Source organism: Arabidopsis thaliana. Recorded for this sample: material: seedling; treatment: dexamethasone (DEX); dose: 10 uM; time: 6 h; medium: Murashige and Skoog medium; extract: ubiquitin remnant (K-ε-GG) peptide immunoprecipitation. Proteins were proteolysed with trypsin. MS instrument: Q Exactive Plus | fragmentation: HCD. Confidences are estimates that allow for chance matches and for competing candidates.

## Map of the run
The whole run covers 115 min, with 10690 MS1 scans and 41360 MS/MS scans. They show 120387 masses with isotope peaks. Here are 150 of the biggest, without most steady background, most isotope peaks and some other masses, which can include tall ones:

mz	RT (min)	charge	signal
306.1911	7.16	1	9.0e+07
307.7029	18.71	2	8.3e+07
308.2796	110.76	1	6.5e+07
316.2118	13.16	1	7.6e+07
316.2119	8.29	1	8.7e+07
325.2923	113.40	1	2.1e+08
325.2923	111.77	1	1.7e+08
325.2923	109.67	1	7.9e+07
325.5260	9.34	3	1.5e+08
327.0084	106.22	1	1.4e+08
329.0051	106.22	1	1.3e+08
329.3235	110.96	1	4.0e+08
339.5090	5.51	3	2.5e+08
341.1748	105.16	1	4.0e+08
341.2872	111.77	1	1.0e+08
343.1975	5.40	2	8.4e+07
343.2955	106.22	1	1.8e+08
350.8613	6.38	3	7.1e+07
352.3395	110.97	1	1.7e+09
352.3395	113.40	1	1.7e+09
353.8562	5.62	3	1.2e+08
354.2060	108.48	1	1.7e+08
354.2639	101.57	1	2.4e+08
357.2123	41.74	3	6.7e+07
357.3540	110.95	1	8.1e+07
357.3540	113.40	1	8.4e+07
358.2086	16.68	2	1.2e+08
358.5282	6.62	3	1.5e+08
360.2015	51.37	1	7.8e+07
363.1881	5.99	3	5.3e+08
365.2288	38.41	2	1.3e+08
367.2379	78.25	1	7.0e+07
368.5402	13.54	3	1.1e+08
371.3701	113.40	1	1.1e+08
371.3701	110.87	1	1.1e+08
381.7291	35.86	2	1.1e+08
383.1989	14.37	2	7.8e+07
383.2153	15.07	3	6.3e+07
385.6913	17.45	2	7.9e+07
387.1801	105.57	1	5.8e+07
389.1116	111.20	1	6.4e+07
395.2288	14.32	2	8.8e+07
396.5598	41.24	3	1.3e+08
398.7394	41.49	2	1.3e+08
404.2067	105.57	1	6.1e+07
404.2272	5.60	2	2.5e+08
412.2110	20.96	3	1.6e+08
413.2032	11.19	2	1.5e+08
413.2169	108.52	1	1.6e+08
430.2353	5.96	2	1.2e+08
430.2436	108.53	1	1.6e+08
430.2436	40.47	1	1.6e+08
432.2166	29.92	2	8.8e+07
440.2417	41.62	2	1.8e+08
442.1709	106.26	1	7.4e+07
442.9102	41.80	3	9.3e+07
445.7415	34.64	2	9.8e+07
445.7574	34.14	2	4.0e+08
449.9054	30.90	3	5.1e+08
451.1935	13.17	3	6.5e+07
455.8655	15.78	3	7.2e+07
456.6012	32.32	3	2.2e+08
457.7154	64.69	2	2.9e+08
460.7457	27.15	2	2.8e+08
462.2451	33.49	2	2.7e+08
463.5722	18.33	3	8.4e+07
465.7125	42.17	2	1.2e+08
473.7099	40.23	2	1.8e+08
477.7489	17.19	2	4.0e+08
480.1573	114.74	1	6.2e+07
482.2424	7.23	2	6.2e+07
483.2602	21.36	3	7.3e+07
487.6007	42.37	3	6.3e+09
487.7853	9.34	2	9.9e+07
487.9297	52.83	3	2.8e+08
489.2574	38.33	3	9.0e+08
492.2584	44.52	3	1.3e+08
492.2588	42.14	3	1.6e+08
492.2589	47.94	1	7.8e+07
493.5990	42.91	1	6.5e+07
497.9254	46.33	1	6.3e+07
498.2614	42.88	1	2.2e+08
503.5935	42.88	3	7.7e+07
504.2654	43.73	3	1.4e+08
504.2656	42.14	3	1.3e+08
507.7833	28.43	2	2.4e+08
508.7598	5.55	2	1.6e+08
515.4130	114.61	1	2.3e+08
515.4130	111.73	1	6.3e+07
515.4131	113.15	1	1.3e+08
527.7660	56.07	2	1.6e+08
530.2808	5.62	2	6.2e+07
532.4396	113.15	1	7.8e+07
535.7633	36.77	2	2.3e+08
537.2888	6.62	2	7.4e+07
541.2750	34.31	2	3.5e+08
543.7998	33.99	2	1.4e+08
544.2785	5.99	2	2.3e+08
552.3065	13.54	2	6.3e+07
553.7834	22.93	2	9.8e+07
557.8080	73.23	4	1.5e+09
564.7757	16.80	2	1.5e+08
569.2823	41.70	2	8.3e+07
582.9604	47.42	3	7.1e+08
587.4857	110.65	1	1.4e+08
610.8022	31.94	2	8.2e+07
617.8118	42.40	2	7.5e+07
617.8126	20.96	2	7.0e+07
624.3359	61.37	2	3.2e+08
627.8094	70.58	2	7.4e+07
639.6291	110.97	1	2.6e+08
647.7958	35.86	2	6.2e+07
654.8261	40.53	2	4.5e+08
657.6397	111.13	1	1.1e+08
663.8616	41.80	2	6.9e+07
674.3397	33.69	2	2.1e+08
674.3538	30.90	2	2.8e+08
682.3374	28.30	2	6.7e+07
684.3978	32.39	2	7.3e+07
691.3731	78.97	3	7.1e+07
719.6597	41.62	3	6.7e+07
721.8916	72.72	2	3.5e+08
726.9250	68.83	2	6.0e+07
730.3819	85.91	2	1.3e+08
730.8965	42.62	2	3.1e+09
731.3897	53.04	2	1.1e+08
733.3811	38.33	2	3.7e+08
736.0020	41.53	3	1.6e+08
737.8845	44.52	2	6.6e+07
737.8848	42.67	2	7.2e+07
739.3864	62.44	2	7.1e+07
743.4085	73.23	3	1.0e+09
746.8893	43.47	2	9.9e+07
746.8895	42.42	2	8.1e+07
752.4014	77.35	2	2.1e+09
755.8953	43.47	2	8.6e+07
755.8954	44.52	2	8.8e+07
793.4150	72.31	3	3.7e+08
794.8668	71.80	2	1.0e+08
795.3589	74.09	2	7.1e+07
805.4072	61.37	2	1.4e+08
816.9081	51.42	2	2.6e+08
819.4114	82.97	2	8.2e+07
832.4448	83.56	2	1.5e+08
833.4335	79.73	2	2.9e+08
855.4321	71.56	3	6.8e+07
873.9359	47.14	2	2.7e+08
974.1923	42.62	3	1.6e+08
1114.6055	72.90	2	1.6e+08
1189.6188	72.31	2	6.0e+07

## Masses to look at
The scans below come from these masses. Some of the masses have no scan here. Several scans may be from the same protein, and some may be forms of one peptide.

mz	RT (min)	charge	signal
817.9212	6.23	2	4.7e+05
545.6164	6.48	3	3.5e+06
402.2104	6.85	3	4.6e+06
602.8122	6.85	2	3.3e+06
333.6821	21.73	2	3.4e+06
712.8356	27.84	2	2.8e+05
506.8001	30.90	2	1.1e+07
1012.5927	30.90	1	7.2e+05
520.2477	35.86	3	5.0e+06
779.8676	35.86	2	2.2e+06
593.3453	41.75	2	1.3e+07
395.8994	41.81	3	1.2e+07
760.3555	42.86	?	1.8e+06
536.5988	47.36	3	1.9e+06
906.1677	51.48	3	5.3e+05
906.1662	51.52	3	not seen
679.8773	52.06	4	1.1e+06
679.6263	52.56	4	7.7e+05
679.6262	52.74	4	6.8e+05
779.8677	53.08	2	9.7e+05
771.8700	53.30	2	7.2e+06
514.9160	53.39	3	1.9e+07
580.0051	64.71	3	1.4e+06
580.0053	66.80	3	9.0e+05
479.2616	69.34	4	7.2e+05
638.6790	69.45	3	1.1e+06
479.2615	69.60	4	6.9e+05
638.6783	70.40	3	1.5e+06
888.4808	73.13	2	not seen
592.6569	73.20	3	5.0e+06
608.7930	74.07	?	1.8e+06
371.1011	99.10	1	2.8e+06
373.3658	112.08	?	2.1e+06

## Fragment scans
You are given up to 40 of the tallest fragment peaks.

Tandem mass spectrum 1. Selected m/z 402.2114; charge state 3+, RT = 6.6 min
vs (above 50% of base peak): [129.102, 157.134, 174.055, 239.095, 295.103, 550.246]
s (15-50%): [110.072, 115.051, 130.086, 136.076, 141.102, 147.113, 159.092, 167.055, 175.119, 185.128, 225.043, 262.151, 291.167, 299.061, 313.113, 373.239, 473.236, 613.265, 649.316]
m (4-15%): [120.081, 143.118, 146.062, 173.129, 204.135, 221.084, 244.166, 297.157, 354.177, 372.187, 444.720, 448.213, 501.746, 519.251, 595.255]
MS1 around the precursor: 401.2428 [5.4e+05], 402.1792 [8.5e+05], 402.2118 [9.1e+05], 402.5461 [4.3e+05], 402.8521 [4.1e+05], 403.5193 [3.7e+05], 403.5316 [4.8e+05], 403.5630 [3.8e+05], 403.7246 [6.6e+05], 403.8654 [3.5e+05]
Assignments: {"y1 +K": 147.11, "y2 +G": 204.14, "y3 +S": 291.17, "y6 +GSD": 550.25, "y7 +V": 649.32, "b2 +AI": 185.13, "y1-H2O": 129.10, "y1-NH3": 130.09, "y9-H2O^2": 501.75, "a2": 157.13}
Putative peptide: AIEK[+114.0429]VGSDSGK (prob. 99%)
Source protein: Peptidyl-prolyl cis-trans isomerase CYP18-4 (CYP18-4, Q42406)

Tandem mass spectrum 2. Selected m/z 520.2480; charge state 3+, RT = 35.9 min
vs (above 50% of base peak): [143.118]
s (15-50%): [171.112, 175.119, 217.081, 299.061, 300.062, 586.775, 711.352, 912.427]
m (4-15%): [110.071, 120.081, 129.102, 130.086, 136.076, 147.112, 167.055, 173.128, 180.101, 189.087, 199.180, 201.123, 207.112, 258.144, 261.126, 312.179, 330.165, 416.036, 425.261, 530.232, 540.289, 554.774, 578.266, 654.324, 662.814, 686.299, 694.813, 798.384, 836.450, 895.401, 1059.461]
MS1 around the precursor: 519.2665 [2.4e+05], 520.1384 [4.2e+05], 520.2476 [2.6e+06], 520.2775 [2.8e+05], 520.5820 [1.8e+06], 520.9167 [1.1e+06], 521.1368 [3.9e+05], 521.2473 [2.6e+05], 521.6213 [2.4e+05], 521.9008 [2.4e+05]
Assignments: {"y1 +R": 175.12, "y2 +H": 312.18, "y3 +I": 425.26, "y4 +D": 540.29, "y5 +N": 654.32, "y6 +G": 711.35, "y7 +S": 798.38, "y8 +N": 912.43, "y9 +M[+15.9949]": 1059.46, "y9^2": 530.23, "y10^2 +L": 586.78, "y12^2 +SE": 694.81, "b2 +GL": 171.11, "b3 +S": 258.14, "y8-NH3": 895.40, "y10-CH4SO^2": 554.77, "y10-NH3^2": 578.27, "y12-CH4SO^2": 662.81, "y12-NH3^2": 686.30, "a2": 143.12, "internal LS-CO": 173.13, "internal SE-CO": 189.09, "internal LS": 201.12, "internal SE": 217.08, "internal LM[+15.9949]": 261.13, "internal LSE": 330.17, "imm(H)": 110.07}
Putative peptide: GLSELM[+15.9949]NSGNDIHR (prob. 99%)
Source protein: RGS1-HXK1-interacting protein 1 (RHIP1, Q84K90)

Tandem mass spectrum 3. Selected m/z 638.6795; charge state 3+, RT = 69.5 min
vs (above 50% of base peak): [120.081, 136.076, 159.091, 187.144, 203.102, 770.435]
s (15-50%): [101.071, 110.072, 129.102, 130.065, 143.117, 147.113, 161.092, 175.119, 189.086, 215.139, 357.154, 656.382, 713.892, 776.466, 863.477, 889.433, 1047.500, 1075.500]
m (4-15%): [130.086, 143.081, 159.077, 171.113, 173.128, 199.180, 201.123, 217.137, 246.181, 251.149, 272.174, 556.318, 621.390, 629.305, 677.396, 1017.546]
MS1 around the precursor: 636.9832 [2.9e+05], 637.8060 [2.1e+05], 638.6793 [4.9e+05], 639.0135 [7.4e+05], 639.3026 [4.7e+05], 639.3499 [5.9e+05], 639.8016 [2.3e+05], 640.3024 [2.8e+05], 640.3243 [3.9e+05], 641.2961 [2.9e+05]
Assignments: {"y1 +K": 147.11, "y2 +V": 246.18, "y3^2 +V": 173.13, "y6 +FGQ": 677.40, "y7 +V": 776.47, "y11^2": 656.38, "y12^2 +D": 713.89, "y13^2 +L": 770.44, "y14^2 +W": 863.48, "b2 +TS": 189.09, "y1-H2O": 129.10, "y1-NH3": 130.09, "b3-H2O": 357.15, "a2": 161.09, "imm(Q)": 101.07, "imm(H)": 110.07, "imm(F)": 120.08, "imm(W)": 159.09}
Putative peptide: TSWLDGK[+114.0429]HVVFGQVVK (prob. 99%)
Source protein: Peptidyl-prolyl cis-trans isomerase CYP18-4 (CYP18-4, Q42406)

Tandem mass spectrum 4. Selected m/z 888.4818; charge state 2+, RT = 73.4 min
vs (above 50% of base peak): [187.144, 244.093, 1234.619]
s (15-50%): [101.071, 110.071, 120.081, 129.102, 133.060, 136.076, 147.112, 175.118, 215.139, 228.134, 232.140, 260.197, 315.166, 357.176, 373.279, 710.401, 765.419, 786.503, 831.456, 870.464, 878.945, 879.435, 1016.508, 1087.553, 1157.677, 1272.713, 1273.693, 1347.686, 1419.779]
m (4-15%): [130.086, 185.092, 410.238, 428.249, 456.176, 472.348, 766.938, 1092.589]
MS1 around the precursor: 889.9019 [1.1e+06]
Assignments: {"y1 +K": 147.11, "y2 +I": 260.20, "y3 +I": 373.28, "y4 +V": 472.35, "y7 +SNI": 786.50, "y9 +EK[+114.0429]": 1157.68, "y10 +D": 1272.71, "y11 +F": 1419.78, "y11^2": 710.40, "y12^2 +L": 766.94, "b2 +DQ": 244.09, "b3 +L": 357.18, "y1-H2O": 129.10, "y1-NH3": 130.09, "internal NI": 228.13, "internal SNI": 315.17, "imm(Q)": 101.07, "imm(F)": 120.08}
Putative peptide: DQLFDEK[+114.0429]SNIVIIK (prob. 99%)
Source protein: Heavy metal transport/detoxification superfamily protein (At4g16380, A0A1P8B9B2)

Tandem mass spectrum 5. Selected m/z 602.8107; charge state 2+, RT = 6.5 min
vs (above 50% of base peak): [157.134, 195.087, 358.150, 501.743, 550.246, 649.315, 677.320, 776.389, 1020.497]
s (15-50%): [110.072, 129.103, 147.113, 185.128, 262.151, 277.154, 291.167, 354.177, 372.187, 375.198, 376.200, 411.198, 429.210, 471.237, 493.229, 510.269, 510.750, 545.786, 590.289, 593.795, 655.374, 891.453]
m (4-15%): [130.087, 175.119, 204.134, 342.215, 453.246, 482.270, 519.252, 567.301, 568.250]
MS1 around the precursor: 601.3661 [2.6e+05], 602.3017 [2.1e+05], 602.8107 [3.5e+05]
Same neutral mass as scan 1, in a different charge state and at about the same time. Shared peaks include that scan's b2, y1, y2, y3, y6 and y7.
Assignments: {"y1 +K": 147.11, "y2 +G": 204.13, "y3 +S": 291.17, "y5 +SD": 493.23, "y6 +G": 550.25, "y7 +V": 649.32, "y8 +K[+114.0429]": 891.45, "y9 +E": 1020.50, "y9^2": 510.75, "y10^2 +I": 567.30, "b2 +AI": 185.13, "b5 +EK[+114.0429]V": 655.37, "y1-H2O": 129.10, "y1-NH3": 130.09, "y9-H2O^2": 501.74, "a2": 157.13, "internal K[+114.0429]V": 342.22, "internal EK[+114.0429]-H2O": 354.18, "internal EK[+114.0429]": 372.19}
Putative peptide: AIEK[+114.0429]VGSDSGK (prob. 99%)
Source protein: Peptidyl-prolyl cis-trans isomerase CYP18-4 (CYP18-4, Q42406)

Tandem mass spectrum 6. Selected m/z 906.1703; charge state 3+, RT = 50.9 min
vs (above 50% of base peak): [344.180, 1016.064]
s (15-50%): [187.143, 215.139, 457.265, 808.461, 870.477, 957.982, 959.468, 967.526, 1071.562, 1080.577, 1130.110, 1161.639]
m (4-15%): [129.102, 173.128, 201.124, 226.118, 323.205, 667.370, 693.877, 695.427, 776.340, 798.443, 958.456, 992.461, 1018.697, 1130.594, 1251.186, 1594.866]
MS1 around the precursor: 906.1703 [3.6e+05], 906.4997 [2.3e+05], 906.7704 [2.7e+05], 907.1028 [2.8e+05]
Assignments: {"y6": 808.46, "y9 +PQQ": 1161.64, "y11^2 +PQ": 693.88, "y16^2": 967.53, "y17^2 +P": 1016.06, "y18^2 +E": 1080.58, "y19^2 +V": 1130.11, "y21^2 +EI": 1251.19, "b2 +TI": 215.14, "b3 +E": 344.18, "b4 +I": 457.27, "y1-H2O": 129.10, "y18-H2O^2": 1071.56, "b6-H2O": 667.37, "a2": 187.14, "internal PQ": 226.12, "internal PPK": 323.21}
Putative peptide: TIEIVEPPKPPQPQPQQPPQK[+114.0429]PK as its M+1 isotope (prob. 85%); TIEIVEPPKPPQPQPQQPPQKPK[+114.0429] as its M+1 isotope (prob. 5%)
Same sequence; the site is what is uncertain.
Source protein: Heavy metal transport/detoxification superfamily protein (At4g16380, A0A1P8B9B2)

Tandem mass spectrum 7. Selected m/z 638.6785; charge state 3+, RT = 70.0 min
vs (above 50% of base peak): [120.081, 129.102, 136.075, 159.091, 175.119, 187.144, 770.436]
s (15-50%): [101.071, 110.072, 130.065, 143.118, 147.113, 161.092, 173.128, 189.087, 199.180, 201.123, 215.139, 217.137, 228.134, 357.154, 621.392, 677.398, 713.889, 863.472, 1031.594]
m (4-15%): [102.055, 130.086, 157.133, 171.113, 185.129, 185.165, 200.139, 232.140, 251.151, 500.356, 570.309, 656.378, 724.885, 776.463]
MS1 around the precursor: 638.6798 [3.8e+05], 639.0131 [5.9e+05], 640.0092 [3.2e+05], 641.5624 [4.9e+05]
Same precursor as scan 3. Recurring here: that scan's y1, y3^2, y6, y7, y11^2, y12^2, y13^2 and y14^2.
Assignments: {"y1 +K": 147.11, "y3^2 +VV": 173.13, "y6 +FGQ": 677.40, "y7 +V": 776.46, "y11^2": 656.38, "y12^2 +D": 713.89, "y13^2 +L": 770.44, "y14^2 +W": 863.47, "b2 +TS": 189.09, "y1-H2O": 129.10, "y1-NH3": 130.09, "b3-H2O": 357.15, "a2": 161.09, "internal QV-CO": 200.14, "internal QV": 228.13, "imm(Q)": 101.07, "imm(H)": 110.07, "imm(F)": 120.08, "imm(W)": 159.09}
Putative peptide: TSWLDGK[+114.0429]HVVFGQVVK (prob. 99%)
Source protein: Peptidyl-prolyl cis-trans isomerase CYP18-4 (CYP18-4, Q42406)

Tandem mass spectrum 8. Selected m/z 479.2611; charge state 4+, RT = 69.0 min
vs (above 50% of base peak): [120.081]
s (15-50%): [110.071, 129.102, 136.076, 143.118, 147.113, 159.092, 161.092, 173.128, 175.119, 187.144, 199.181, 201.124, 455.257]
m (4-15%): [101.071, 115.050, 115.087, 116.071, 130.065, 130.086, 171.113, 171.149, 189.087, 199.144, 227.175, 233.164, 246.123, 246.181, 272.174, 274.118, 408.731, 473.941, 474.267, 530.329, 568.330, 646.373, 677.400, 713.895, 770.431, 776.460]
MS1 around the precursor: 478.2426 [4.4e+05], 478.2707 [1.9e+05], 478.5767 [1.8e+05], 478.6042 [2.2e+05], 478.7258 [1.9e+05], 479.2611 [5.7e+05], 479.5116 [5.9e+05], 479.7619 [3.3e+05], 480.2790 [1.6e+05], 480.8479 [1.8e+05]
Same neutral mass as scan 3, in a different charge state and at about the same time. The peaks in common include scan 3's b2, y1, y2, y3^2, y6, y7, y12^2 and y13^2.
Assignments: {"y1 +K": 147.11, "y2 +V": 246.18, "y3^2 +V": 173.13, "y5 +GQ": 530.33, "y6 +F": 677.40, "y7 +V": 776.46, "y12^2": 713.90, "y13^2 +L": 770.43, "b2 +TS": 189.09, "y1-H2O": 129.10, "y1-NH3": 130.09, "a2": 161.09, "internal VV-CO": 171.15, "internal VV": 199.14, "internal SW-CO": 246.12, "internal SW": 274.12, "imm(Q)": 101.07, "imm(H)": 110.07, "imm(F)": 120.08, "imm(W)": 159.09}
Putative peptide: TSWLDGK[+114.0429]HVVFGQVVK (prob. 99%)
Source protein: Peptidyl-prolyl cis-trans isomerase CYP18-4 (CYP18-4, Q42406)

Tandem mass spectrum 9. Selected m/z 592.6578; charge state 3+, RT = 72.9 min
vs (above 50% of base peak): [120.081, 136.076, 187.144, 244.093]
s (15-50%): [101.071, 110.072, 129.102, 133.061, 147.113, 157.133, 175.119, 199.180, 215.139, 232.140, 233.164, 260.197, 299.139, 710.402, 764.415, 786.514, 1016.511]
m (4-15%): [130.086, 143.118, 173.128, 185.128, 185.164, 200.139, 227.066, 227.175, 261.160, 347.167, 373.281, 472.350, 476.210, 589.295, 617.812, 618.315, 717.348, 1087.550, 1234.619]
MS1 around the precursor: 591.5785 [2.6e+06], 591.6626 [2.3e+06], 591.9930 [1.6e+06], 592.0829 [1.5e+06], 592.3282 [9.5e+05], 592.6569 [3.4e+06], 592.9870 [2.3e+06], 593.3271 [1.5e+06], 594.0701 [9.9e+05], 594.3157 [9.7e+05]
The same neutral mass as scan 4, at another charge. The peaks in common include that scan's b2, y1, y2, y3, y4, y7 and y11^2.
Assignments: {"y1 +K": 147.11, "y2 +I": 260.20, "y3 +I": 373.28, "y3^2": 187.14, "y4 +V": 472.35, "y7 +SNI": 786.51, "y11^2": 710.40, "b2 +DQ": 244.09, "y1-H2O": 129.10, "y1-NH3": 130.09, "b2-NH3": 227.07, "imm(Q)": 101.07, "imm(F)": 120.08}
Putative peptide: DQLFDEK[+114.0429]SNIVIIK (prob. 99%)
Source protein: Heavy metal transport/detoxification superfamily protein (At4g16380, A0A1P8B9B2)

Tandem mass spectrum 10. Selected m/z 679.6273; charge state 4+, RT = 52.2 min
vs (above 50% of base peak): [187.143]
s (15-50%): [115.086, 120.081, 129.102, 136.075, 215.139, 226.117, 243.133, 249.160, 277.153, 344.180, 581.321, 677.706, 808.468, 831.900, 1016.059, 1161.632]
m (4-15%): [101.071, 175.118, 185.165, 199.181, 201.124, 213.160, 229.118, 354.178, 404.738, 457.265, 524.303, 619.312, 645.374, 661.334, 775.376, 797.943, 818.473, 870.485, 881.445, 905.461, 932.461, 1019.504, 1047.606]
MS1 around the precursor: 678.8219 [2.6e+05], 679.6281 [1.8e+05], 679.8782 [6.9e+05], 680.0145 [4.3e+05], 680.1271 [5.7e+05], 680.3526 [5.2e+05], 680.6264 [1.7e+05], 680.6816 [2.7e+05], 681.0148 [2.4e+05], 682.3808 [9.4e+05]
Assignments: {"y6": 808.47, "y6^2": 404.74, "y9 +PQQ": 1161.63, "y9^2": 581.32, "y17^2": 1016.06, "y17^3": 677.71, "b2 +TI": 215.14, "b3 +E": 344.18, "b4 +I": 457.27, "y1-H2O": 129.10, "a2": 187.14, "internal IV-CO": 185.17, "internal VE-CO": 201.12, "internal IV": 213.16, "internal PQ": 226.12, "internal VE": 229.12, "internal IE": 243.13, "internal QPQ": 354.18, "internal PPKPPQ": 645.37, "imm(Q)": 101.07}
Putative peptide: TIEIVEPPKPPQPQPQQPPQK[+114.0429]PK (prob. 70%); TIEIVEPPKPPQPQPQQPPQKPK[+114.0429] (prob. 15%)
Same sequence; the site is what is uncertain.
Source protein: Heavy metal transport/detoxification superfamily protein (At4g16380, A0A1P8B9B2)

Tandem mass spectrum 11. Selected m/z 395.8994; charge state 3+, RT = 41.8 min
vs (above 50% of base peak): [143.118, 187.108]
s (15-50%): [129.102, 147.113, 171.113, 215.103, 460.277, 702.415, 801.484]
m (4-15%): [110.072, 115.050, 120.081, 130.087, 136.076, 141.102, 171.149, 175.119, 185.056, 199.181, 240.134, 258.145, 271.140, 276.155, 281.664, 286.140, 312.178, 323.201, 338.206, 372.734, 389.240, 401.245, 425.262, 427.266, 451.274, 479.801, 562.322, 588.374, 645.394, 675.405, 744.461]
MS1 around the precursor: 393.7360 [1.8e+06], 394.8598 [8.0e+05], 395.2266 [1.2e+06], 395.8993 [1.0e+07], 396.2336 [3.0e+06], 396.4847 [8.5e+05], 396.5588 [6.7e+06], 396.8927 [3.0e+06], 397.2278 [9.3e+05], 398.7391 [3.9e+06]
Assignments: {"y1 +K": 147.11, "y2 +E": 276.16, "y3 +I": 389.24, "y4 +A": 460.28, "y5 +K[+114.0429]": 702.42, "y6 +V": 801.48, "y6^2": 401.25, "b2 +GL": 171.11, "b3 +D": 286.14, "y1-H2O": 129.10, "y1-NH3": 130.09, "a2": 143.12, "a3": 258.15, "internal DV-CO": 187.11, "internal DV": 215.10, "internal K[+114.0429]AI": 427.27}
Putative peptide: GLDVVK[+114.0429]AIEK (prob. 99%)
Source protein: Peptidyl-prolyl cis-trans isomerase CYP18-4 (CYP18-4, Q42406) (or a close relative)

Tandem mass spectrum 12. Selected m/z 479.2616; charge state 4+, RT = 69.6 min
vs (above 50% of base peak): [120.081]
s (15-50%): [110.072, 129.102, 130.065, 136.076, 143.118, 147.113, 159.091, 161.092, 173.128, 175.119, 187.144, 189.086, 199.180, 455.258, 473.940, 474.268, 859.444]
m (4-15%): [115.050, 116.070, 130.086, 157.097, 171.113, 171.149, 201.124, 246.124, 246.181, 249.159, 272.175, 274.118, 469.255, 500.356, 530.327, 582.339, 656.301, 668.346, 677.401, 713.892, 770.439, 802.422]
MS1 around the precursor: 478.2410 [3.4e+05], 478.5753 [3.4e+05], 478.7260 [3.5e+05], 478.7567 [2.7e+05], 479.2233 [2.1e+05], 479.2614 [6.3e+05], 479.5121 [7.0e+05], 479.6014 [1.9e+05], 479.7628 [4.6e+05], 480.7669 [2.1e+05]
The same neutral mass as scan 3, in a different charge state and at about the same time. Shared peaks include scan 3's b2, y1, y2, y3^2, y6, y12^2 and y13^2.
Assignments: {"y1 +K": 147.11, "y2 +V": 246.18, "y3^2 +V": 173.13, "y5 +GQ": 530.33, "y6 +F": 677.40, "y12^2": 713.89, "y13^2 +L": 770.44, "b2 +TS": 189.09, "y1-H2O": 129.10, "y1-NH3": 130.09, "a2": 161.09, "internal SW-CO": 246.12, "internal SW": 274.12, "imm(H)": 110.07, "imm(F)": 120.08, "imm(W)": 159.09}
Putative peptide: TSWLDGK[+114.0429]HVVFGQVVK (prob. 99%)
Source protein: Peptidyl-prolyl cis-trans isomerase CYP18-4 (CYP18-4, Q42406)

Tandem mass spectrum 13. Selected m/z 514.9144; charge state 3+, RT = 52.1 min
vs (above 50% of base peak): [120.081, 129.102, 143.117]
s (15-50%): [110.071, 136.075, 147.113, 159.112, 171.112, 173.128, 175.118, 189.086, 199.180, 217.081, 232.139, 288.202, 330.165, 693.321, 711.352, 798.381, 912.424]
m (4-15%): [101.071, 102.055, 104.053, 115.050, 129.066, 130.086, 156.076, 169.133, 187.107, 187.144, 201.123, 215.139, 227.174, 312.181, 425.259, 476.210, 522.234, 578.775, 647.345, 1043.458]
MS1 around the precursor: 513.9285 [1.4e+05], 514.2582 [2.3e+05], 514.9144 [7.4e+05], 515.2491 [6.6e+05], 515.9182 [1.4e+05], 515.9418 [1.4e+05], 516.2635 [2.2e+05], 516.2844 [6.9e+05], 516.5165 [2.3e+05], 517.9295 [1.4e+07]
Relative to scan 2, this peptide measures about 16.00 Da lighter. Recurring here: that scan's b2, y1, y2, y3, y6, y7 and y8. Shifted by that mass, divided by the ion's charge: scan 2's y9 to 1043.46, y9^2 to 522.23, y10^2 to 578.78.
Assignments: {"y1 +R": 175.12, "y2 +H": 312.18, "y3 +I": 425.26, "y6 +GND": 711.35, "y7 +S": 798.38, "y8 +N": 912.42, "y9 +M": 1043.46, "y9^2": 522.23, "y10^2 +L": 578.78, "b2 +GL": 171.11, "a2": 143.12, "internal LSE": 330.17, "imm(E)": 102.06, "imm(M)": 104.05, "imm(H)": 110.07}
Putative peptide: GLSELMNSGNDIHR (prob. 99%)
Source protein: RGS1-HXK1-interacting protein 1 (RHIP1, Q84K90)

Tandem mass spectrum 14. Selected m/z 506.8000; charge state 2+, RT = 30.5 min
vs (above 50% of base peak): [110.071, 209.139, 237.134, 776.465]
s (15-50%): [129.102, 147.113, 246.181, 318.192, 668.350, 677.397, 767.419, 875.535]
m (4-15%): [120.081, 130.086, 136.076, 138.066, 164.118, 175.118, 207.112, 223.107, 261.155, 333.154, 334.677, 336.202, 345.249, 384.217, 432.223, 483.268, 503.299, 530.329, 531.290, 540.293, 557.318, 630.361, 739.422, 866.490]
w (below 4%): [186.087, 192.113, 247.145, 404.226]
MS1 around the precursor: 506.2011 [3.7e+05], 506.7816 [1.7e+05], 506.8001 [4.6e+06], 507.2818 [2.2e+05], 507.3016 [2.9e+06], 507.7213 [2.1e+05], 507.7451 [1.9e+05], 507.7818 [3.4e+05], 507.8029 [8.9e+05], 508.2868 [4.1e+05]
Compared with scan 7, this peptide measures about 901.43 Da lighter. Recurring here: scan 7's y1, y6 and y7.
Assignments: {"y1 +K": 147.11, "y2 +V": 246.18, "y3 +V": 345.25, "y5 +GQ": 530.33, "y6 +F": 677.40, "y7 +V": 776.47, "y8 +V": 875.54, "b2 +HV": 237.13, "b3 +V": 336.20, "b4 +F": 483.27, "b5 +G": 540.29, "b6 +Q": 668.35, "b6^2": 334.68, "b7 +V": 767.42, "b7^2": 384.22, "b8 +V": 866.49, "y1-H2O": 129.10, "y1-NH3": 130.09, "b3-H2O": 318.19, "a2": 209.14, "a7": 739.42, "internal GQ": 186.09, "internal VF": 247.15, "internal FGQ": 333.15, "internal VFGQ": 432.22, "imm(H)": 110.07, "imm(F)": 120.08}
Putative peptide: HVVFGQVVK (prob. 99%)
Source protein: Peptidyl-prolyl cis-trans isomerase CYP18-4 (CYP18-4, Q42406)

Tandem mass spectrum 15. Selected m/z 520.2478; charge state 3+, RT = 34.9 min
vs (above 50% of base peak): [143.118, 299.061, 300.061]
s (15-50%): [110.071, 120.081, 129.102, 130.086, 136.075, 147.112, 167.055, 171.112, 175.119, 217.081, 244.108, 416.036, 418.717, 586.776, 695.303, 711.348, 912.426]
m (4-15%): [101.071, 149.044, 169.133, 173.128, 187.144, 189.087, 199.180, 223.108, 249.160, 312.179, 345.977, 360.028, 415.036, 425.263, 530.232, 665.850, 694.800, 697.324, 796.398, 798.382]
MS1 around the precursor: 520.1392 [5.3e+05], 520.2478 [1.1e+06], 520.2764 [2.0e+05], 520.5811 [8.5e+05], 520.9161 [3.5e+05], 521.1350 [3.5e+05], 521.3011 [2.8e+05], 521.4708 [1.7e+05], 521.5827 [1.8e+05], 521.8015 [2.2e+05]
The same precursor as scan 2. Shared peaks include that scan's y1, y2, y3, y6, y7, y8, y9^2 and y10^2.
Assignments: {"y1 +R": 175.12, "y2 +H": 312.18, "y3 +I": 425.26, "y6 +GND": 711.35, "y7 +S": 798.38, "y8 +N": 912.43, "y9^2 +M[+15.9949]": 530.23, "y10^2 +L": 586.78, "b2 +GL": 171.11, "a2": 143.12, "imm(H)": 110.07}
Putative peptide: GLSELM[+15.9949]NSGNDIHR (prob. 99%)
Source protein: RGS1-HXK1-interacting protein 1 (RHIP1, Q84K90)

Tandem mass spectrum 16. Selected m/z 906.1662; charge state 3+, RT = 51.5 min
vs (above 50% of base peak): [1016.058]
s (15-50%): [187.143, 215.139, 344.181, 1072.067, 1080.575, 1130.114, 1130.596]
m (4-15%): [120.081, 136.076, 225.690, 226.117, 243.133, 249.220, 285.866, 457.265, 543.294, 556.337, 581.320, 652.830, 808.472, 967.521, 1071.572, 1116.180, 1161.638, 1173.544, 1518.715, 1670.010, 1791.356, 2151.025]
Assignments: {"y6": 808.47, "y9 +PQQ": 1161.64, "y9^2": 581.32, "y16^2": 967.52, "y17^2 +P": 1016.06, "y18^2 +E": 1080.58, "y19^2 +V": 1130.11, "b2 +TI": 215.14, "b3 +E": 344.18, "b4 +I": 457.27, "b5 +V": 556.34, "y18-H2O^2": 1071.57, "y18-NH3^2": 1072.07, "a2": 187.14, "internal PQ": 226.12, "internal IE": 243.13}
Putative peptide: TIEIVEPPKPPQPQPQQPPQK[+114.0429]PK as its M+1 isotope (prob. 70%); TIEIVEPPKPPQPQPQQPPQKPK[+114.0429] as its M+1 isotope (prob. 20%)
Same sequence; the site is what is uncertain.
Source protein: Heavy metal transport/detoxification superfamily protein (At4g16380, A0A1P8B9B2)

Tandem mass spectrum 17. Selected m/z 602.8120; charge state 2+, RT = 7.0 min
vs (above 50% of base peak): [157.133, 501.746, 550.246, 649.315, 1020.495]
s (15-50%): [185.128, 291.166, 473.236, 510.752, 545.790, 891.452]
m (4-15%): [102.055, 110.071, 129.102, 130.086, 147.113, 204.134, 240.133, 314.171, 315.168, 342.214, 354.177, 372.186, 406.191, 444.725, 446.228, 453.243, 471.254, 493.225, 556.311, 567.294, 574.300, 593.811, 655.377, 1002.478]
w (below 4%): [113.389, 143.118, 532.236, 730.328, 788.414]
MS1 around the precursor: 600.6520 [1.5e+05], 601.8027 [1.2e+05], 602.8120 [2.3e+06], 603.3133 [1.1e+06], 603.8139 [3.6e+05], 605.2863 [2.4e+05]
Same precursor as scan 5. Recurring here: that scan's y3, y5, y6, y7, y8, y9, y9^2 and y10^2.
Assignments: {"y1 +K": 147.11, "y2 +G": 204.13, "y3 +S": 291.17, "y4 +D": 406.19, "y5 +S": 493.23, "y6 +G": 550.25, "y7 +V": 649.32, "y8 +K[+114.0429]": 891.45, "y8^2": 446.23, "y9 +E": 1020.50, "y9^2": 510.75, "y10^2 +I": 567.29, "b2 +AI": 185.13, "b3 +E": 314.17, "b4 +K[+114.0429]": 556.31, "b5 +V": 655.38, "y1-H2O": 129.10, "y1-NH3": 130.09, "y6-H2O": 532.24, "y9-H2O": 1002.48, "y9-H2O^2": 501.75, "a2": 157.13, "parent-H2O^2": 593.81, "internal K[+114.0429]V": 342.21, "internal EK[+114.0429]-H2O": 354.18, "internal EK[+114.0429]": 372.19, "internal EK[+114.0429]V-H2O": 453.24, "internal EK[+114.0429]V": 471.25, "imm(E)": 102.06}
Putative peptide: AIEK[+114.0429]VGSDSGK (prob. 99%)
Source protein: Peptidyl-prolyl cis-trans isomerase CYP18-4 (CYP18-4, Q42406)

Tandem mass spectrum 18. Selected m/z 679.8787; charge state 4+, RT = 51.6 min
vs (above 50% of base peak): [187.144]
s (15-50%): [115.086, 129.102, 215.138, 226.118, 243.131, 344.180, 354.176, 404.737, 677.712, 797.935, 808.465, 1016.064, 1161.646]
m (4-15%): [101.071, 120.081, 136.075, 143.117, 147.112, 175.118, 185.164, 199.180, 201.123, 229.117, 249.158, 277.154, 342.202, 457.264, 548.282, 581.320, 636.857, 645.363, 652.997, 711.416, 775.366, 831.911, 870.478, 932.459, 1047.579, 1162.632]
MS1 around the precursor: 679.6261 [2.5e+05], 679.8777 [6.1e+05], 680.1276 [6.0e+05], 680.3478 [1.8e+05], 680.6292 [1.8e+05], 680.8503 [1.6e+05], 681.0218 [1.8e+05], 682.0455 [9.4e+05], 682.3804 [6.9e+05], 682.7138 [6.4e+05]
Assignments: {"y1 +K": 147.11, "y5": 711.42, "y6 +P": 808.47, "y6^2": 404.74, "y9 +PQQ": 1161.65, "y9^2": 581.32, "y10^2 +Q": 645.36, "y17^2": 1016.06, "y17^3": 677.71, "b2 +TI": 215.14, "b3 +E": 344.18, "b4 +I": 457.26, "y1-H2O": 129.10, "a2": 187.14, "internal VE-CO": 201.12, "internal PQ": 226.12, "internal VE": 229.12, "internal EIV": 342.20, "internal QPQ": 354.18, "internal PPQPQ": 548.28, "imm(Q)": 101.07}
Putative peptide: TIEIVEPPKPPQPQPQQPPQK[+114.0429]PK as its M+1 isotope (prob. 90%)
Source protein: Heavy metal transport/detoxification superfamily protein (At4g16380, A0A1P8B9B2)

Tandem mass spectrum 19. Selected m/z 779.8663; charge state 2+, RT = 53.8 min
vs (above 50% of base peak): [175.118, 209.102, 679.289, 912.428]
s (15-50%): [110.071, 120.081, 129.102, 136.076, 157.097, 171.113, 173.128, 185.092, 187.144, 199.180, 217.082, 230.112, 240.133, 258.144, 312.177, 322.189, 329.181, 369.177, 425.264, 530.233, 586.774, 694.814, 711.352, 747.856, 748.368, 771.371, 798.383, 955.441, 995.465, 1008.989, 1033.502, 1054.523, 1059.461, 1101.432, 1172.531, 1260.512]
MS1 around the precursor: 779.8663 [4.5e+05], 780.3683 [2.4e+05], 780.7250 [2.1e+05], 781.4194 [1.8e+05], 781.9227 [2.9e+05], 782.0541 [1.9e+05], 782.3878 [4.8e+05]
Same neutral mass as scan 15, in a different charge state, but 19 min later. The peaks in common include that scan's y1, y2, y3, y6, y7, y8, y9^2 and y10^2.
Assignments: {"y1 +R": 175.12, "y2 +H": 312.18, "y3 +I": 425.26, "y6 +GND": 711.35, "y7 +S": 798.38, "y8 +N": 912.43, "y9 +M[+15.9949]": 1059.46, "y9^2": 530.23, "y10^2 +L": 586.77, "y12^2 +SE": 694.81, "b2 +GL": 171.11, "b3 +S": 258.14, "y9-CH4SO": 995.47, "b3-H2O": 240.13, "b4-H2O": 369.18, "b10-CH4SO": 955.44, "imm(H)": 110.07}
Putative peptide: GLSELM[+15.9949]NSGNDIHR (prob. 99%)
Source protein: RGS1-HXK1-interacting protein 1 (RHIP1, Q84K90)

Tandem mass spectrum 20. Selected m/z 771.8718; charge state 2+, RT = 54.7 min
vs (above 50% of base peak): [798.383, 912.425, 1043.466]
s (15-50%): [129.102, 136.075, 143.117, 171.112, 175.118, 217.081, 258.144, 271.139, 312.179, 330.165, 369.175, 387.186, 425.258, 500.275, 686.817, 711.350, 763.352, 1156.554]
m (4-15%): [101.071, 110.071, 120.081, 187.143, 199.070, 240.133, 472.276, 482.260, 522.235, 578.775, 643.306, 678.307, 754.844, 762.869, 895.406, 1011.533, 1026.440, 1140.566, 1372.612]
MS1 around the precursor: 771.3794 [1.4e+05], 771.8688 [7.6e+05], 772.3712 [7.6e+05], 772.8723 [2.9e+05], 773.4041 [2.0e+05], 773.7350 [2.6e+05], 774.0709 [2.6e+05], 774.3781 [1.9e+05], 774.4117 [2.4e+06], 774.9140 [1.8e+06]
The same neutral mass as scan 13, at another charge, but 3 min later. Recurring here: that scan's y2, y3, y6, y7, y8, y9, y9^2 and y10^2.
Assignments: {"y1 +R": 175.12, "y2 +H": 312.18, "y3 +I": 425.26, "y6 +GND": 711.35, "y7 +S": 798.38, "y8 +N": 912.43, "y9 +M": 1043.47, "y9^2": 522.24, "y10 +L": 1156.55, "y10^2": 578.78, "y11^2 +E": 643.31, "y12 +S": 1372.61, "y12^2": 686.82, "b2 +GL": 171.11, "b3 +S": 258.14, "b4 +E": 387.19, "b5 +L": 500.28, "y8-NH3": 895.41, "y9-NH3": 1026.44, "y12-NH3^2": 678.31, "b3-H2O": 240.13, "b4-H2O": 369.18, "b5-H2O": 482.26, "a2": 143.12, "a5": 472.28, "parent-H2O^2": 762.87, "parent-NH3^2": 763.35, "internal SE-H2O": 199.07, "internal SE": 217.08, "internal LSE": 330.17, "imm(H)": 110.07}
Putative peptide: GLSELMNSGNDIHR (prob. 99%)
Source protein: RGS1-HXK1-interacting protein 1 (RHIP1, Q84K90)

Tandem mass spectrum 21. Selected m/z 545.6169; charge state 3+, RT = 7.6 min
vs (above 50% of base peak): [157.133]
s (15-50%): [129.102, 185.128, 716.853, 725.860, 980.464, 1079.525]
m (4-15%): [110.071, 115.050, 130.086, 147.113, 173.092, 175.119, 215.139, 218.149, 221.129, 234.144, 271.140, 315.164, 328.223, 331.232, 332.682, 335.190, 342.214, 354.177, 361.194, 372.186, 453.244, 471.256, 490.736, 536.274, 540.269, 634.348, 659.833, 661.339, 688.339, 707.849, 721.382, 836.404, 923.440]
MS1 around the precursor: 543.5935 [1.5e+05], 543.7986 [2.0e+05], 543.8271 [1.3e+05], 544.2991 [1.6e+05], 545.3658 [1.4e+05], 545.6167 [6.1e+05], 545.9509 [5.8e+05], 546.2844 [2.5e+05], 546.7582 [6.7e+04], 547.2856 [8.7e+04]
Against scan 1, this peptide measures about 430.22 Da heavier. Shared peaks include scan 1's b2 and y1. Shifted by that mass: that scan's y2 to 634.35 (y5 here), y3 to 721.38 (y6 here), y6 to 980.46 (y9 here), y7 to 1079.53 (y10 here).
Assignments: {"y1 +K": 147.11, "y2 +S": 234.14, "y3 +T": 335.19, "y5 +GK[+114.0429]": 634.35, "y6 +S": 721.38, "y6^2": 361.19, "y7 +D": 836.40, "y8 +S": 923.44, "y9 +G": 980.46, "y9^2": 490.74, "y10 +V": 1079.53, "y10^2": 540.27, "y11^2 +K[+114.0429]": 661.34, "y12^2 +E": 725.86, "b2 +AI": 185.13, "y1-H2O": 129.10, "y1-NH3": 130.09, "y12-H2O^2": 716.85, "a2": 157.13, "internal K[+114.0429]V": 342.21, "internal EK[+114.0429]-H2O": 354.18, "internal EK[+114.0429]": 372.19, "internal EK[+114.0429]V-H2O": 453.24, "internal EK[+114.0429]V": 471.26}
Putative peptide: AIEK[+114.0429]VGSDSGK[+114.0429]TSK (prob. 90%)
Source protein: Peptidyl-prolyl cis-trans isomerase CYP18-4 (CYP18-4, Q42406)

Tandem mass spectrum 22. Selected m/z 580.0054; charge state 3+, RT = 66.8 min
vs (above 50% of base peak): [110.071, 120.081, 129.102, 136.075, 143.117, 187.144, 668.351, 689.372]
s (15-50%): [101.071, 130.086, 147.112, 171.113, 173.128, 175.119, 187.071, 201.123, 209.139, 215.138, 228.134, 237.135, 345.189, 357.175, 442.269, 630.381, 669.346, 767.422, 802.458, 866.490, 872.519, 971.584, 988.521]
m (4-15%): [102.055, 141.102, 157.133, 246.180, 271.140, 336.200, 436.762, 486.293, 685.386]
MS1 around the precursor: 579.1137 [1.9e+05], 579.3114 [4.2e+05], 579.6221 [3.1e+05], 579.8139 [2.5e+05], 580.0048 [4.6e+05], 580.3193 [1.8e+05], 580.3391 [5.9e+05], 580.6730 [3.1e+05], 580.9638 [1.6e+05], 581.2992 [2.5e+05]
Relative to scan 14, the neutral mass is about 725.41 Da heavier. Shared peaks include that scan's b2, b3, b6, b7, b8, y1 and y2.
Assignments: {"y1 +K": 147.11, "y2 +V": 246.18, "y3^2 +V": 173.13, "y6 +GLD": 630.38, "y7 +K[+114.0429]": 872.52, "y7^2": 436.76, "y8 +V": 971.58, "y8^2": 486.29, "b2 +HV": 237.14, "b3 +V": 336.20, "b6 +FGQ": 668.35, "b7 +V": 767.42, "b8 +V": 866.49, "y1-H2O": 129.10, "y1-NH3": 130.09, "y4-H2O": 442.27, "a2": 209.14, "internal GL-CO": 143.12, "internal GL": 171.11, "internal QV": 228.13, "imm(Q)": 101.07, "imm(H)": 110.07, "imm(F)": 120.08}
Putative peptide: HVVFGQVVK[+114.0429]GLDVVK (prob. 99%)
Source protein: Peptidyl-prolyl cis-trans isomerase CYP18-4 (CYP18-4, Q42406)

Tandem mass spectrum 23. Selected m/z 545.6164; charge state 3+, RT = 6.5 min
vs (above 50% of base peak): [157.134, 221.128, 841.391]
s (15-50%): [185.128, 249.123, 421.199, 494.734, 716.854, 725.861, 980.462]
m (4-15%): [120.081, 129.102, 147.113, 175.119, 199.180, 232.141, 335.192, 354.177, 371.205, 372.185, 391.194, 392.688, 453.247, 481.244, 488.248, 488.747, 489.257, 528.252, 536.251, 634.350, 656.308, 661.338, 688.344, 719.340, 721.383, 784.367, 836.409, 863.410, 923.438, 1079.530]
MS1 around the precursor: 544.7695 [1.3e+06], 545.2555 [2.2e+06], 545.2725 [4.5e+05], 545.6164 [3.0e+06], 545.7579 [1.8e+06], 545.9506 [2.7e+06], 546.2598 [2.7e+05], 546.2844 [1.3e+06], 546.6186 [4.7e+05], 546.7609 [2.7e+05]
The same precursor as scan 21. Recurring here: that scan's y5, y6, y7, y8, y9, y10, y11^2 and y12^2.
Assignments: {"y1 +K": 147.11, "y3 +TS": 335.19, "y5 +GK[+114.0429]": 634.35, "y6 +S": 721.38, "y7 +D": 836.41, "y8 +S": 923.44, "y9 +G": 980.46, "y10 +V": 1079.53, "y11^2 +K[+114.0429]": 661.34, "y12^2 +E": 725.86, "b2 +AI": 185.13, "y1-H2O": 129.10, "y12-H2O^2": 716.85, "a2": 157.13, "internal SGK[+114.0429]T": 488.25}
Putative peptide: AIEK[+114.0429]VGSDSGK[+114.0429]TSK (prob. 90%)
Source protein: Peptidyl-prolyl cis-trans isomerase CYP18-4 (CYP18-4, Q42406)

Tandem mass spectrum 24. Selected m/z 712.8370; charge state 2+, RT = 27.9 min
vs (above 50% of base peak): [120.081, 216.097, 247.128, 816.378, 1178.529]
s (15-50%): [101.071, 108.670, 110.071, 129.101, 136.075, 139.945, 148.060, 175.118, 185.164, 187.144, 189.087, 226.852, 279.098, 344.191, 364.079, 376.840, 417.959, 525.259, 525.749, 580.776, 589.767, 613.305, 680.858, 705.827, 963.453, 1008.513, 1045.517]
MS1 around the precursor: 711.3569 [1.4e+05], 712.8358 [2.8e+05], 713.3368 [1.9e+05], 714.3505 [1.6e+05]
Assignments: {"y1 +E": 148.06, "y2 +V": 247.13, "b2 +TK[+114.0429]": 344.19, "b8": 816.38, "b9 +F": 963.45, "b10^2 +S": 525.75, "b11 +Q": 1178.53, "b11^2": 589.77, "b11-H2O^2": 580.78, "internal SQ": 216.10, "imm(Q)": 101.07, "imm(F)": 120.08}
Putative peptide: TK[+114.0429]AETGGGFSQVE (prob. 99%)
Source protein: PITH domain-containing protein (At2g25950, A0A178VUE6)

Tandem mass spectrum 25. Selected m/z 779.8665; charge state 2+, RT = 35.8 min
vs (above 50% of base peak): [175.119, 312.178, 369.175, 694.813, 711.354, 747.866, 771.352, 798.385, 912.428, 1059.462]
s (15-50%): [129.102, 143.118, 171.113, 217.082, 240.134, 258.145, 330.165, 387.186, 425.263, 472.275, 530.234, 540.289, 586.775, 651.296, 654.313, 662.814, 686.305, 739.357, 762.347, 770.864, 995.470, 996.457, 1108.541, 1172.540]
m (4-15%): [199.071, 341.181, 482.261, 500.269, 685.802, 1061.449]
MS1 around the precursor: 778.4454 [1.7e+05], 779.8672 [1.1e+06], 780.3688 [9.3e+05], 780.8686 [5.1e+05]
Same precursor as scan 19, but 18 min earlier. The peaks in common include scan 19's y3, y6, y7, y8, y9, y9^2, y10^2 and y12^2.
Assignments: {"y1 +R": 175.12, "y2 +H": 312.18, "y3 +I": 425.26, "y4 +D": 540.29, "y6 +GN": 711.35, "y7 +S": 798.39, "y8 +N": 912.43, "y9 +M[+15.9949]": 1059.46, "y9^2": 530.23, "y10 +L": 1172.54, "y10^2": 586.78, "y11^2 +E": 651.30, "y12^2 +S": 694.81, "b2 +GL": 171.11, "b3 +S": 258.15, "b4 +E": 387.19, "b5 +L": 500.27, "y9-CH4SO": 995.47, "y10-CH4SO": 1108.54, "y12-CH4SO^2": 662.81, "y12-H2O^2": 685.80, "y12-NH3^2": 686.31, "b3-H2O": 240.13, "b4-H2O": 369.18, "b5-H2O": 482.26, "a2": 143.12, "a5": 472.28, "parent-CH4SO^2": 747.87, "parent-H2O^2": 770.86, "parent-NH3^2": 771.35, "internal SE-H2O": 199.07, "internal SE": 217.08, "internal LSE": 330.17}
Putative peptide: GLSELM[+15.9949]NSGNDIHR (prob. 99%)
Source protein: RGS1-HXK1-interacting protein 1 (RHIP1, Q84K90)

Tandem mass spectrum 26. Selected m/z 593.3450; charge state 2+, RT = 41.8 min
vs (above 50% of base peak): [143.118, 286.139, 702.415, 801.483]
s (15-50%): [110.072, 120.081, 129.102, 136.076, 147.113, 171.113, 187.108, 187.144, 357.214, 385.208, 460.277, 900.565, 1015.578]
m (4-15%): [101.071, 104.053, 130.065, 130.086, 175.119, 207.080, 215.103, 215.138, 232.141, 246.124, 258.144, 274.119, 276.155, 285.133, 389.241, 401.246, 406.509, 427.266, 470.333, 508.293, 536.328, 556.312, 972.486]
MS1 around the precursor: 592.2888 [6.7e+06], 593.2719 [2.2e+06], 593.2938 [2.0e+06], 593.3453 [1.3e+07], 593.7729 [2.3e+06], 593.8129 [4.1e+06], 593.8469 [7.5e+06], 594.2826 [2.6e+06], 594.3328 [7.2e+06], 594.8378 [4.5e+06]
Same neutral mass as scan 11, at another charge and at about the same time. Shared peaks include scan 11's b3, y1, y2, y3, y4, y5, y6 and y6^2.
Assignments: {"y1 +K": 147.11, "y2 +E": 276.16, "y3 +I": 389.24, "y4 +A": 460.28, "y5 +K[+114.0429]": 702.42, "y6 +V": 801.48, "y6^2": 401.25, "y8 +DV": 1015.58, "y8^2": 508.29, "b2 +GL": 171.11, "b3 +D": 286.14, "b4 +V": 385.21, "y1-H2O": 129.10, "y1-NH3": 130.09, "a2": 143.12, "a3": 258.14, "a4": 357.21, "internal DV-CO": 187.11, "internal DV": 215.10, "internal K[+114.0429]AI": 427.27, "internal DVVK[+114.0429]": 556.31}
Putative peptide: GLDVVK[+114.0429]AIEK (prob. 99%)
Source protein: Peptidyl-prolyl cis-trans isomerase CYP18-4 (CYP18-4, Q42406) (or a close relative)

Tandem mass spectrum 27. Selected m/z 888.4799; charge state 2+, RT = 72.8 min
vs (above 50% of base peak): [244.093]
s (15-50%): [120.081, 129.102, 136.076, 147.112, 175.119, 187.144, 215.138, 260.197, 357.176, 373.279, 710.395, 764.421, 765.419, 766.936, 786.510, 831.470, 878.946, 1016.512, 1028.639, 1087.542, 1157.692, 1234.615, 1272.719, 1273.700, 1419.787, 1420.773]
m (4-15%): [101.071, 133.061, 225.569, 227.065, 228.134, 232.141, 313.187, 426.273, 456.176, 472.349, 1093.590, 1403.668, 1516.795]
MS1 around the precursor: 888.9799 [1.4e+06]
The same precursor as scan 4. Recurring here: that scan's y3, y4, y7, y9, y10, y11, y11^2 and y12^2.
Assignments: {"y1 +K": 147.11, "y2 +I": 260.20, "y3 +I": 373.28, "y4 +V": 472.35, "y7 +SNI": 786.51, "y8 +K[+114.0429]": 1028.64, "y9 +E": 1157.69, "y10 +D": 1272.72, "y11 +F": 1419.79, "y11^2": 710.40, "y12^2 +L": 766.94, "b2 +DQ": 244.09, "b3 +L": 357.18, "b11": 1403.67, "y1-H2O": 129.10, "b2-NH3": 227.07, "internal NI": 228.13, "imm(Q)": 101.07, "imm(F)": 120.08}
Putative peptide: DQLFDEK[+114.0429]SNIVIIK (prob. 99%)
Source protein: Heavy metal transport/detoxification superfamily protein (At4g16380, A0A1P8B9B2)

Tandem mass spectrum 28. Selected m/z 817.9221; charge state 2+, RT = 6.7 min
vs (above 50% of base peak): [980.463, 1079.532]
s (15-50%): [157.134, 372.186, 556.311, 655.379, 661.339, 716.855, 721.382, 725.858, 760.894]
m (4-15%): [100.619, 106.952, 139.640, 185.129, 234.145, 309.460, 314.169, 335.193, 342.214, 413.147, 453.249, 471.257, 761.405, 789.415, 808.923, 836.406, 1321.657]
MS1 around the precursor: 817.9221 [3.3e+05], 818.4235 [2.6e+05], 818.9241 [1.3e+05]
Same neutral mass as scan 21, at another charge. Recurring here: that scan's y2, y3, y6, y7, y9, y10, y11^2 and y12^2.
Assignments: {"y2 +SK": 234.15, "y3 +T": 335.19, "y6 +SGK[+114.0429]": 721.38, "y7 +D": 836.41, "y9 +GS": 980.46, "y10 +V": 1079.53, "y11 +K[+114.0429]": 1321.66, "y11^2": 661.34, "y12^2 +E": 725.86, "b2 +AI": 185.13, "b3 +E": 314.17, "b4 +K[+114.0429]": 556.31, "b5 +V": 655.38, "y12-H2O^2": 716.86, "a2": 157.13, "parent-H2O^2": 808.92, "internal K[+114.0429]V": 342.21, "internal EK[+114.0429]": 372.19, "internal EK[+114.0429]V": 471.26}
Putative peptide: AIEK[+114.0429]VGSDSGK[+114.0429]TSK (prob. 90%)
Source protein: Peptidyl-prolyl cis-trans isomerase CYP18-4 (CYP18-4, Q42406)

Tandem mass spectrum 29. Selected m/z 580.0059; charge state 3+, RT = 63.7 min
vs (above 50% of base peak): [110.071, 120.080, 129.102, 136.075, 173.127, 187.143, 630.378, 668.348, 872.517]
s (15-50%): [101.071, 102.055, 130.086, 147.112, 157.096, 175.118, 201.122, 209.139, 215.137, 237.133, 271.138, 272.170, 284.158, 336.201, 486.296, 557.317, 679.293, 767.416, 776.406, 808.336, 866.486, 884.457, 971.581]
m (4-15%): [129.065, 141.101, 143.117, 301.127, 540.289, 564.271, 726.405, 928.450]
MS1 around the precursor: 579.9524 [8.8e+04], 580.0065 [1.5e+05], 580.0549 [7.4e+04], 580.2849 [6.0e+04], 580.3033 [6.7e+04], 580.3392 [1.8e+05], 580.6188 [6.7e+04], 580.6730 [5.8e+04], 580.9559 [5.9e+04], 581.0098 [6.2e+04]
Same precursor as scan 22, but 3 min earlier. The peaks in common include that scan's b7, b8, y1, y3^2, y6, y7, y8 and y8^2.
Assignments: {"y1 +K": 147.11, "y3^2 +VV": 173.13, "y6 +GLD": 630.38, "y7 +K[+114.0429]": 872.52, "y8 +V": 971.58, "y8^2": 486.30, "b2 +HV": 237.13, "b3 +V": 336.20, "b5 +FG": 540.29, "b6 +Q": 668.35, "b7 +V": 767.42, "b8 +V": 866.49, "y1-H2O": 129.10, "y1-NH3": 130.09, "a2": 209.14, "imm(Q)": 101.07, "imm(H)": 110.07, "imm(F)": 120.08}
Putative peptide: HVVFGQVVK[+114.0429]GLDVVK (prob. 99%)
Source protein: Peptidyl-prolyl cis-trans isomerase CYP18-4 (CYP18-4, Q42406)

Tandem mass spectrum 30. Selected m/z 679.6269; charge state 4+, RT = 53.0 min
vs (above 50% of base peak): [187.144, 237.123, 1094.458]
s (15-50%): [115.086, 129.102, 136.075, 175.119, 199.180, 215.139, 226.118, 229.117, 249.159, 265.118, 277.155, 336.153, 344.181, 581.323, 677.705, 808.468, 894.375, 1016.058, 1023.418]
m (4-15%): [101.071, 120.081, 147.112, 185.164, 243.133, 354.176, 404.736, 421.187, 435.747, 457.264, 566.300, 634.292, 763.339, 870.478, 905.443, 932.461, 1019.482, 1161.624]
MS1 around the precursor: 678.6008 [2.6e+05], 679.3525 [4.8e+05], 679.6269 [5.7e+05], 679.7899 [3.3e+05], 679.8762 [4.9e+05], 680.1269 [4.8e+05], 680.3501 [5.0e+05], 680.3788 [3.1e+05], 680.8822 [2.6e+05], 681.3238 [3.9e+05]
Assignments: {"y1 +K": 147.11, "y6": 808.47, "y6^2": 404.74, "y9 +PQQ": 1161.62, "y9^2": 581.32, "y17^2": 1016.06, "y17^3": 677.71, "b2 +TI": 215.14, "b3 +E": 344.18, "b4 +I": 457.26, "y1-H2O": 129.10, "a2": 187.14, "internal QPQ": 354.18, "imm(Q)": 101.07}
Putative peptide: TIEIVEPPKPPQPQPQQPPQK[+114.0429]PK (prob. 85%); anything else (prob. 15%)
Source protein: Heavy metal transport/detoxification superfamily protein (At4g16380, A0A1P8B9B2)
Looks chimeric with: TYAEMENVMDR/2 at m/z 679.79, with y1 175.12, b2 265.12, b3 336.15, y3 421.19, y5 634.29, y6 763.34, y7 894.38, y8 1023.42, y9 1094.46

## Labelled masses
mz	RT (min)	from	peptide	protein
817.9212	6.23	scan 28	AIEK[+114.0429]VGSDSGK[+114.0429]TSK	CYP18-4
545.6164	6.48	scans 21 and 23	AIEK[+114.0429]VGSDSGK[+114.0429]TSK	CYP18-4
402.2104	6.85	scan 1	AIEK[+114.0429]VGSDSGK	CYP18-4
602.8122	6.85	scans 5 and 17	AIEK[+114.0429]VGSDSGK	CYP18-4
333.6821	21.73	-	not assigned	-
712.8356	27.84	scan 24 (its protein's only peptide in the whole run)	TK[+114.0429]AETGGGFSQVE	PITH domain-containing protein (A0A178VUE6) (rests on one peptide)
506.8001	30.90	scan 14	HVVFGQVVK	CYP18-4
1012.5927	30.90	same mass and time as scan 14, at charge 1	HVVFGQVVK	CYP18-4
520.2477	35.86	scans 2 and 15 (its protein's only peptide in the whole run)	GLSELM[+15.9949]NSGNDIHR	RHIP1 (rests on one peptide)
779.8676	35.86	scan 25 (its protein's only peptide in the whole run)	GLSELM[+15.9949]NSGNDIHR	RHIP1 (rests on one peptide)
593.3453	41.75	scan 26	GLDVVK[+114.0429]AIEK	CYP18-4 (or a close relative)
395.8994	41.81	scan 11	GLDVVK[+114.0429]AIEK	CYP18-4 (or a close relative)
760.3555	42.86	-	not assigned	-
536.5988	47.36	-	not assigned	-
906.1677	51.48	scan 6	TIEIVEPPKPPQPQPQQPPQK[+114.0429]PK as its M+1 isotope (site uncertain)	Heavy metal transport/detoxification superfamily protein (A0A1P8B9B2)
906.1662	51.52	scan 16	TIEIVEPPKPPQPQPQQPPQK[+114.0429]PK as its M+1 isotope (site uncertain)	Heavy metal transport/detoxification superfamily protein (A0A1P8B9B2)
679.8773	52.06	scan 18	TIEIVEPPKPPQPQPQQPPQK[+114.0429]PK as its M+1 isotope	Heavy metal transport/detoxification superfamily protein (A0A1P8B9B2)
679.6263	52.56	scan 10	TIEIVEPPKPPQPQPQQPPQK[+114.0429]PK (site uncertain)	Heavy metal transport/detoxification superfamily protein (A0A1P8B9B2)
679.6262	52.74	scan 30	TIEIVEPPKPPQPQPQQPPQK[+114.0429]PK	Heavy metal transport/detoxification superfamily protein (A0A1P8B9B2)
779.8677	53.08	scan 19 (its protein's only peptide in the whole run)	GLSELM[+15.9949]NSGNDIHR	RHIP1 (rests on one peptide)
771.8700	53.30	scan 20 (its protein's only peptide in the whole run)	GLSELMNSGNDIHR	RHIP1 (rests on one peptide)
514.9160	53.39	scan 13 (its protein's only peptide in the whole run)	GLSELMNSGNDIHR	RHIP1 (rests on one peptide)
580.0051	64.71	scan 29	HVVFGQVVK[+114.0429]GLDVVK	CYP18-4
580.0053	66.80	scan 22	HVVFGQVVK[+114.0429]GLDVVK	CYP18-4
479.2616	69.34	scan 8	TSWLDGK[+114.0429]HVVFGQVVK	CYP18-4
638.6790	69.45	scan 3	TSWLDGK[+114.0429]HVVFGQVVK	CYP18-4
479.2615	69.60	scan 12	TSWLDGK[+114.0429]HVVFGQVVK	CYP18-4
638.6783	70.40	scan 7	TSWLDGK[+114.0429]HVVFGQVVK	CYP18-4
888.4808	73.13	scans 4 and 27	DQLFDEK[+114.0429]SNIVIIK	Heavy metal transport/detoxification superfamily protein (A0A1P8B9B2)
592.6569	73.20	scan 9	DQLFDEK[+114.0429]SNIVIIK	Heavy metal transport/detoxification superfamily protein (A0A1P8B9B2)
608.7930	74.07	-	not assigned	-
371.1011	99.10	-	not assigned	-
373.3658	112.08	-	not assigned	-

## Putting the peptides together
- Scans 1, 3, 5, 7, 8, 11, 12, 14, 17, 21, 22, 23, 26, 28 and 29: 6 peptides of Peptidyl-prolyl cis-trans isomerase CYP18-4 (CYP18-4, Q42406). These scans cover residues 126-161 of its 172 residues. 1 of the peptides could also come from a close relative.
- Scans 4, 6, 9, 10, 16, 18, 27 and 30: 2 peptides of Heavy metal transport/detoxification superfamily protein (At4g16380, A0A1P8B9B2). These scans cover residues 46-59 and 82-104 of its 261 residues.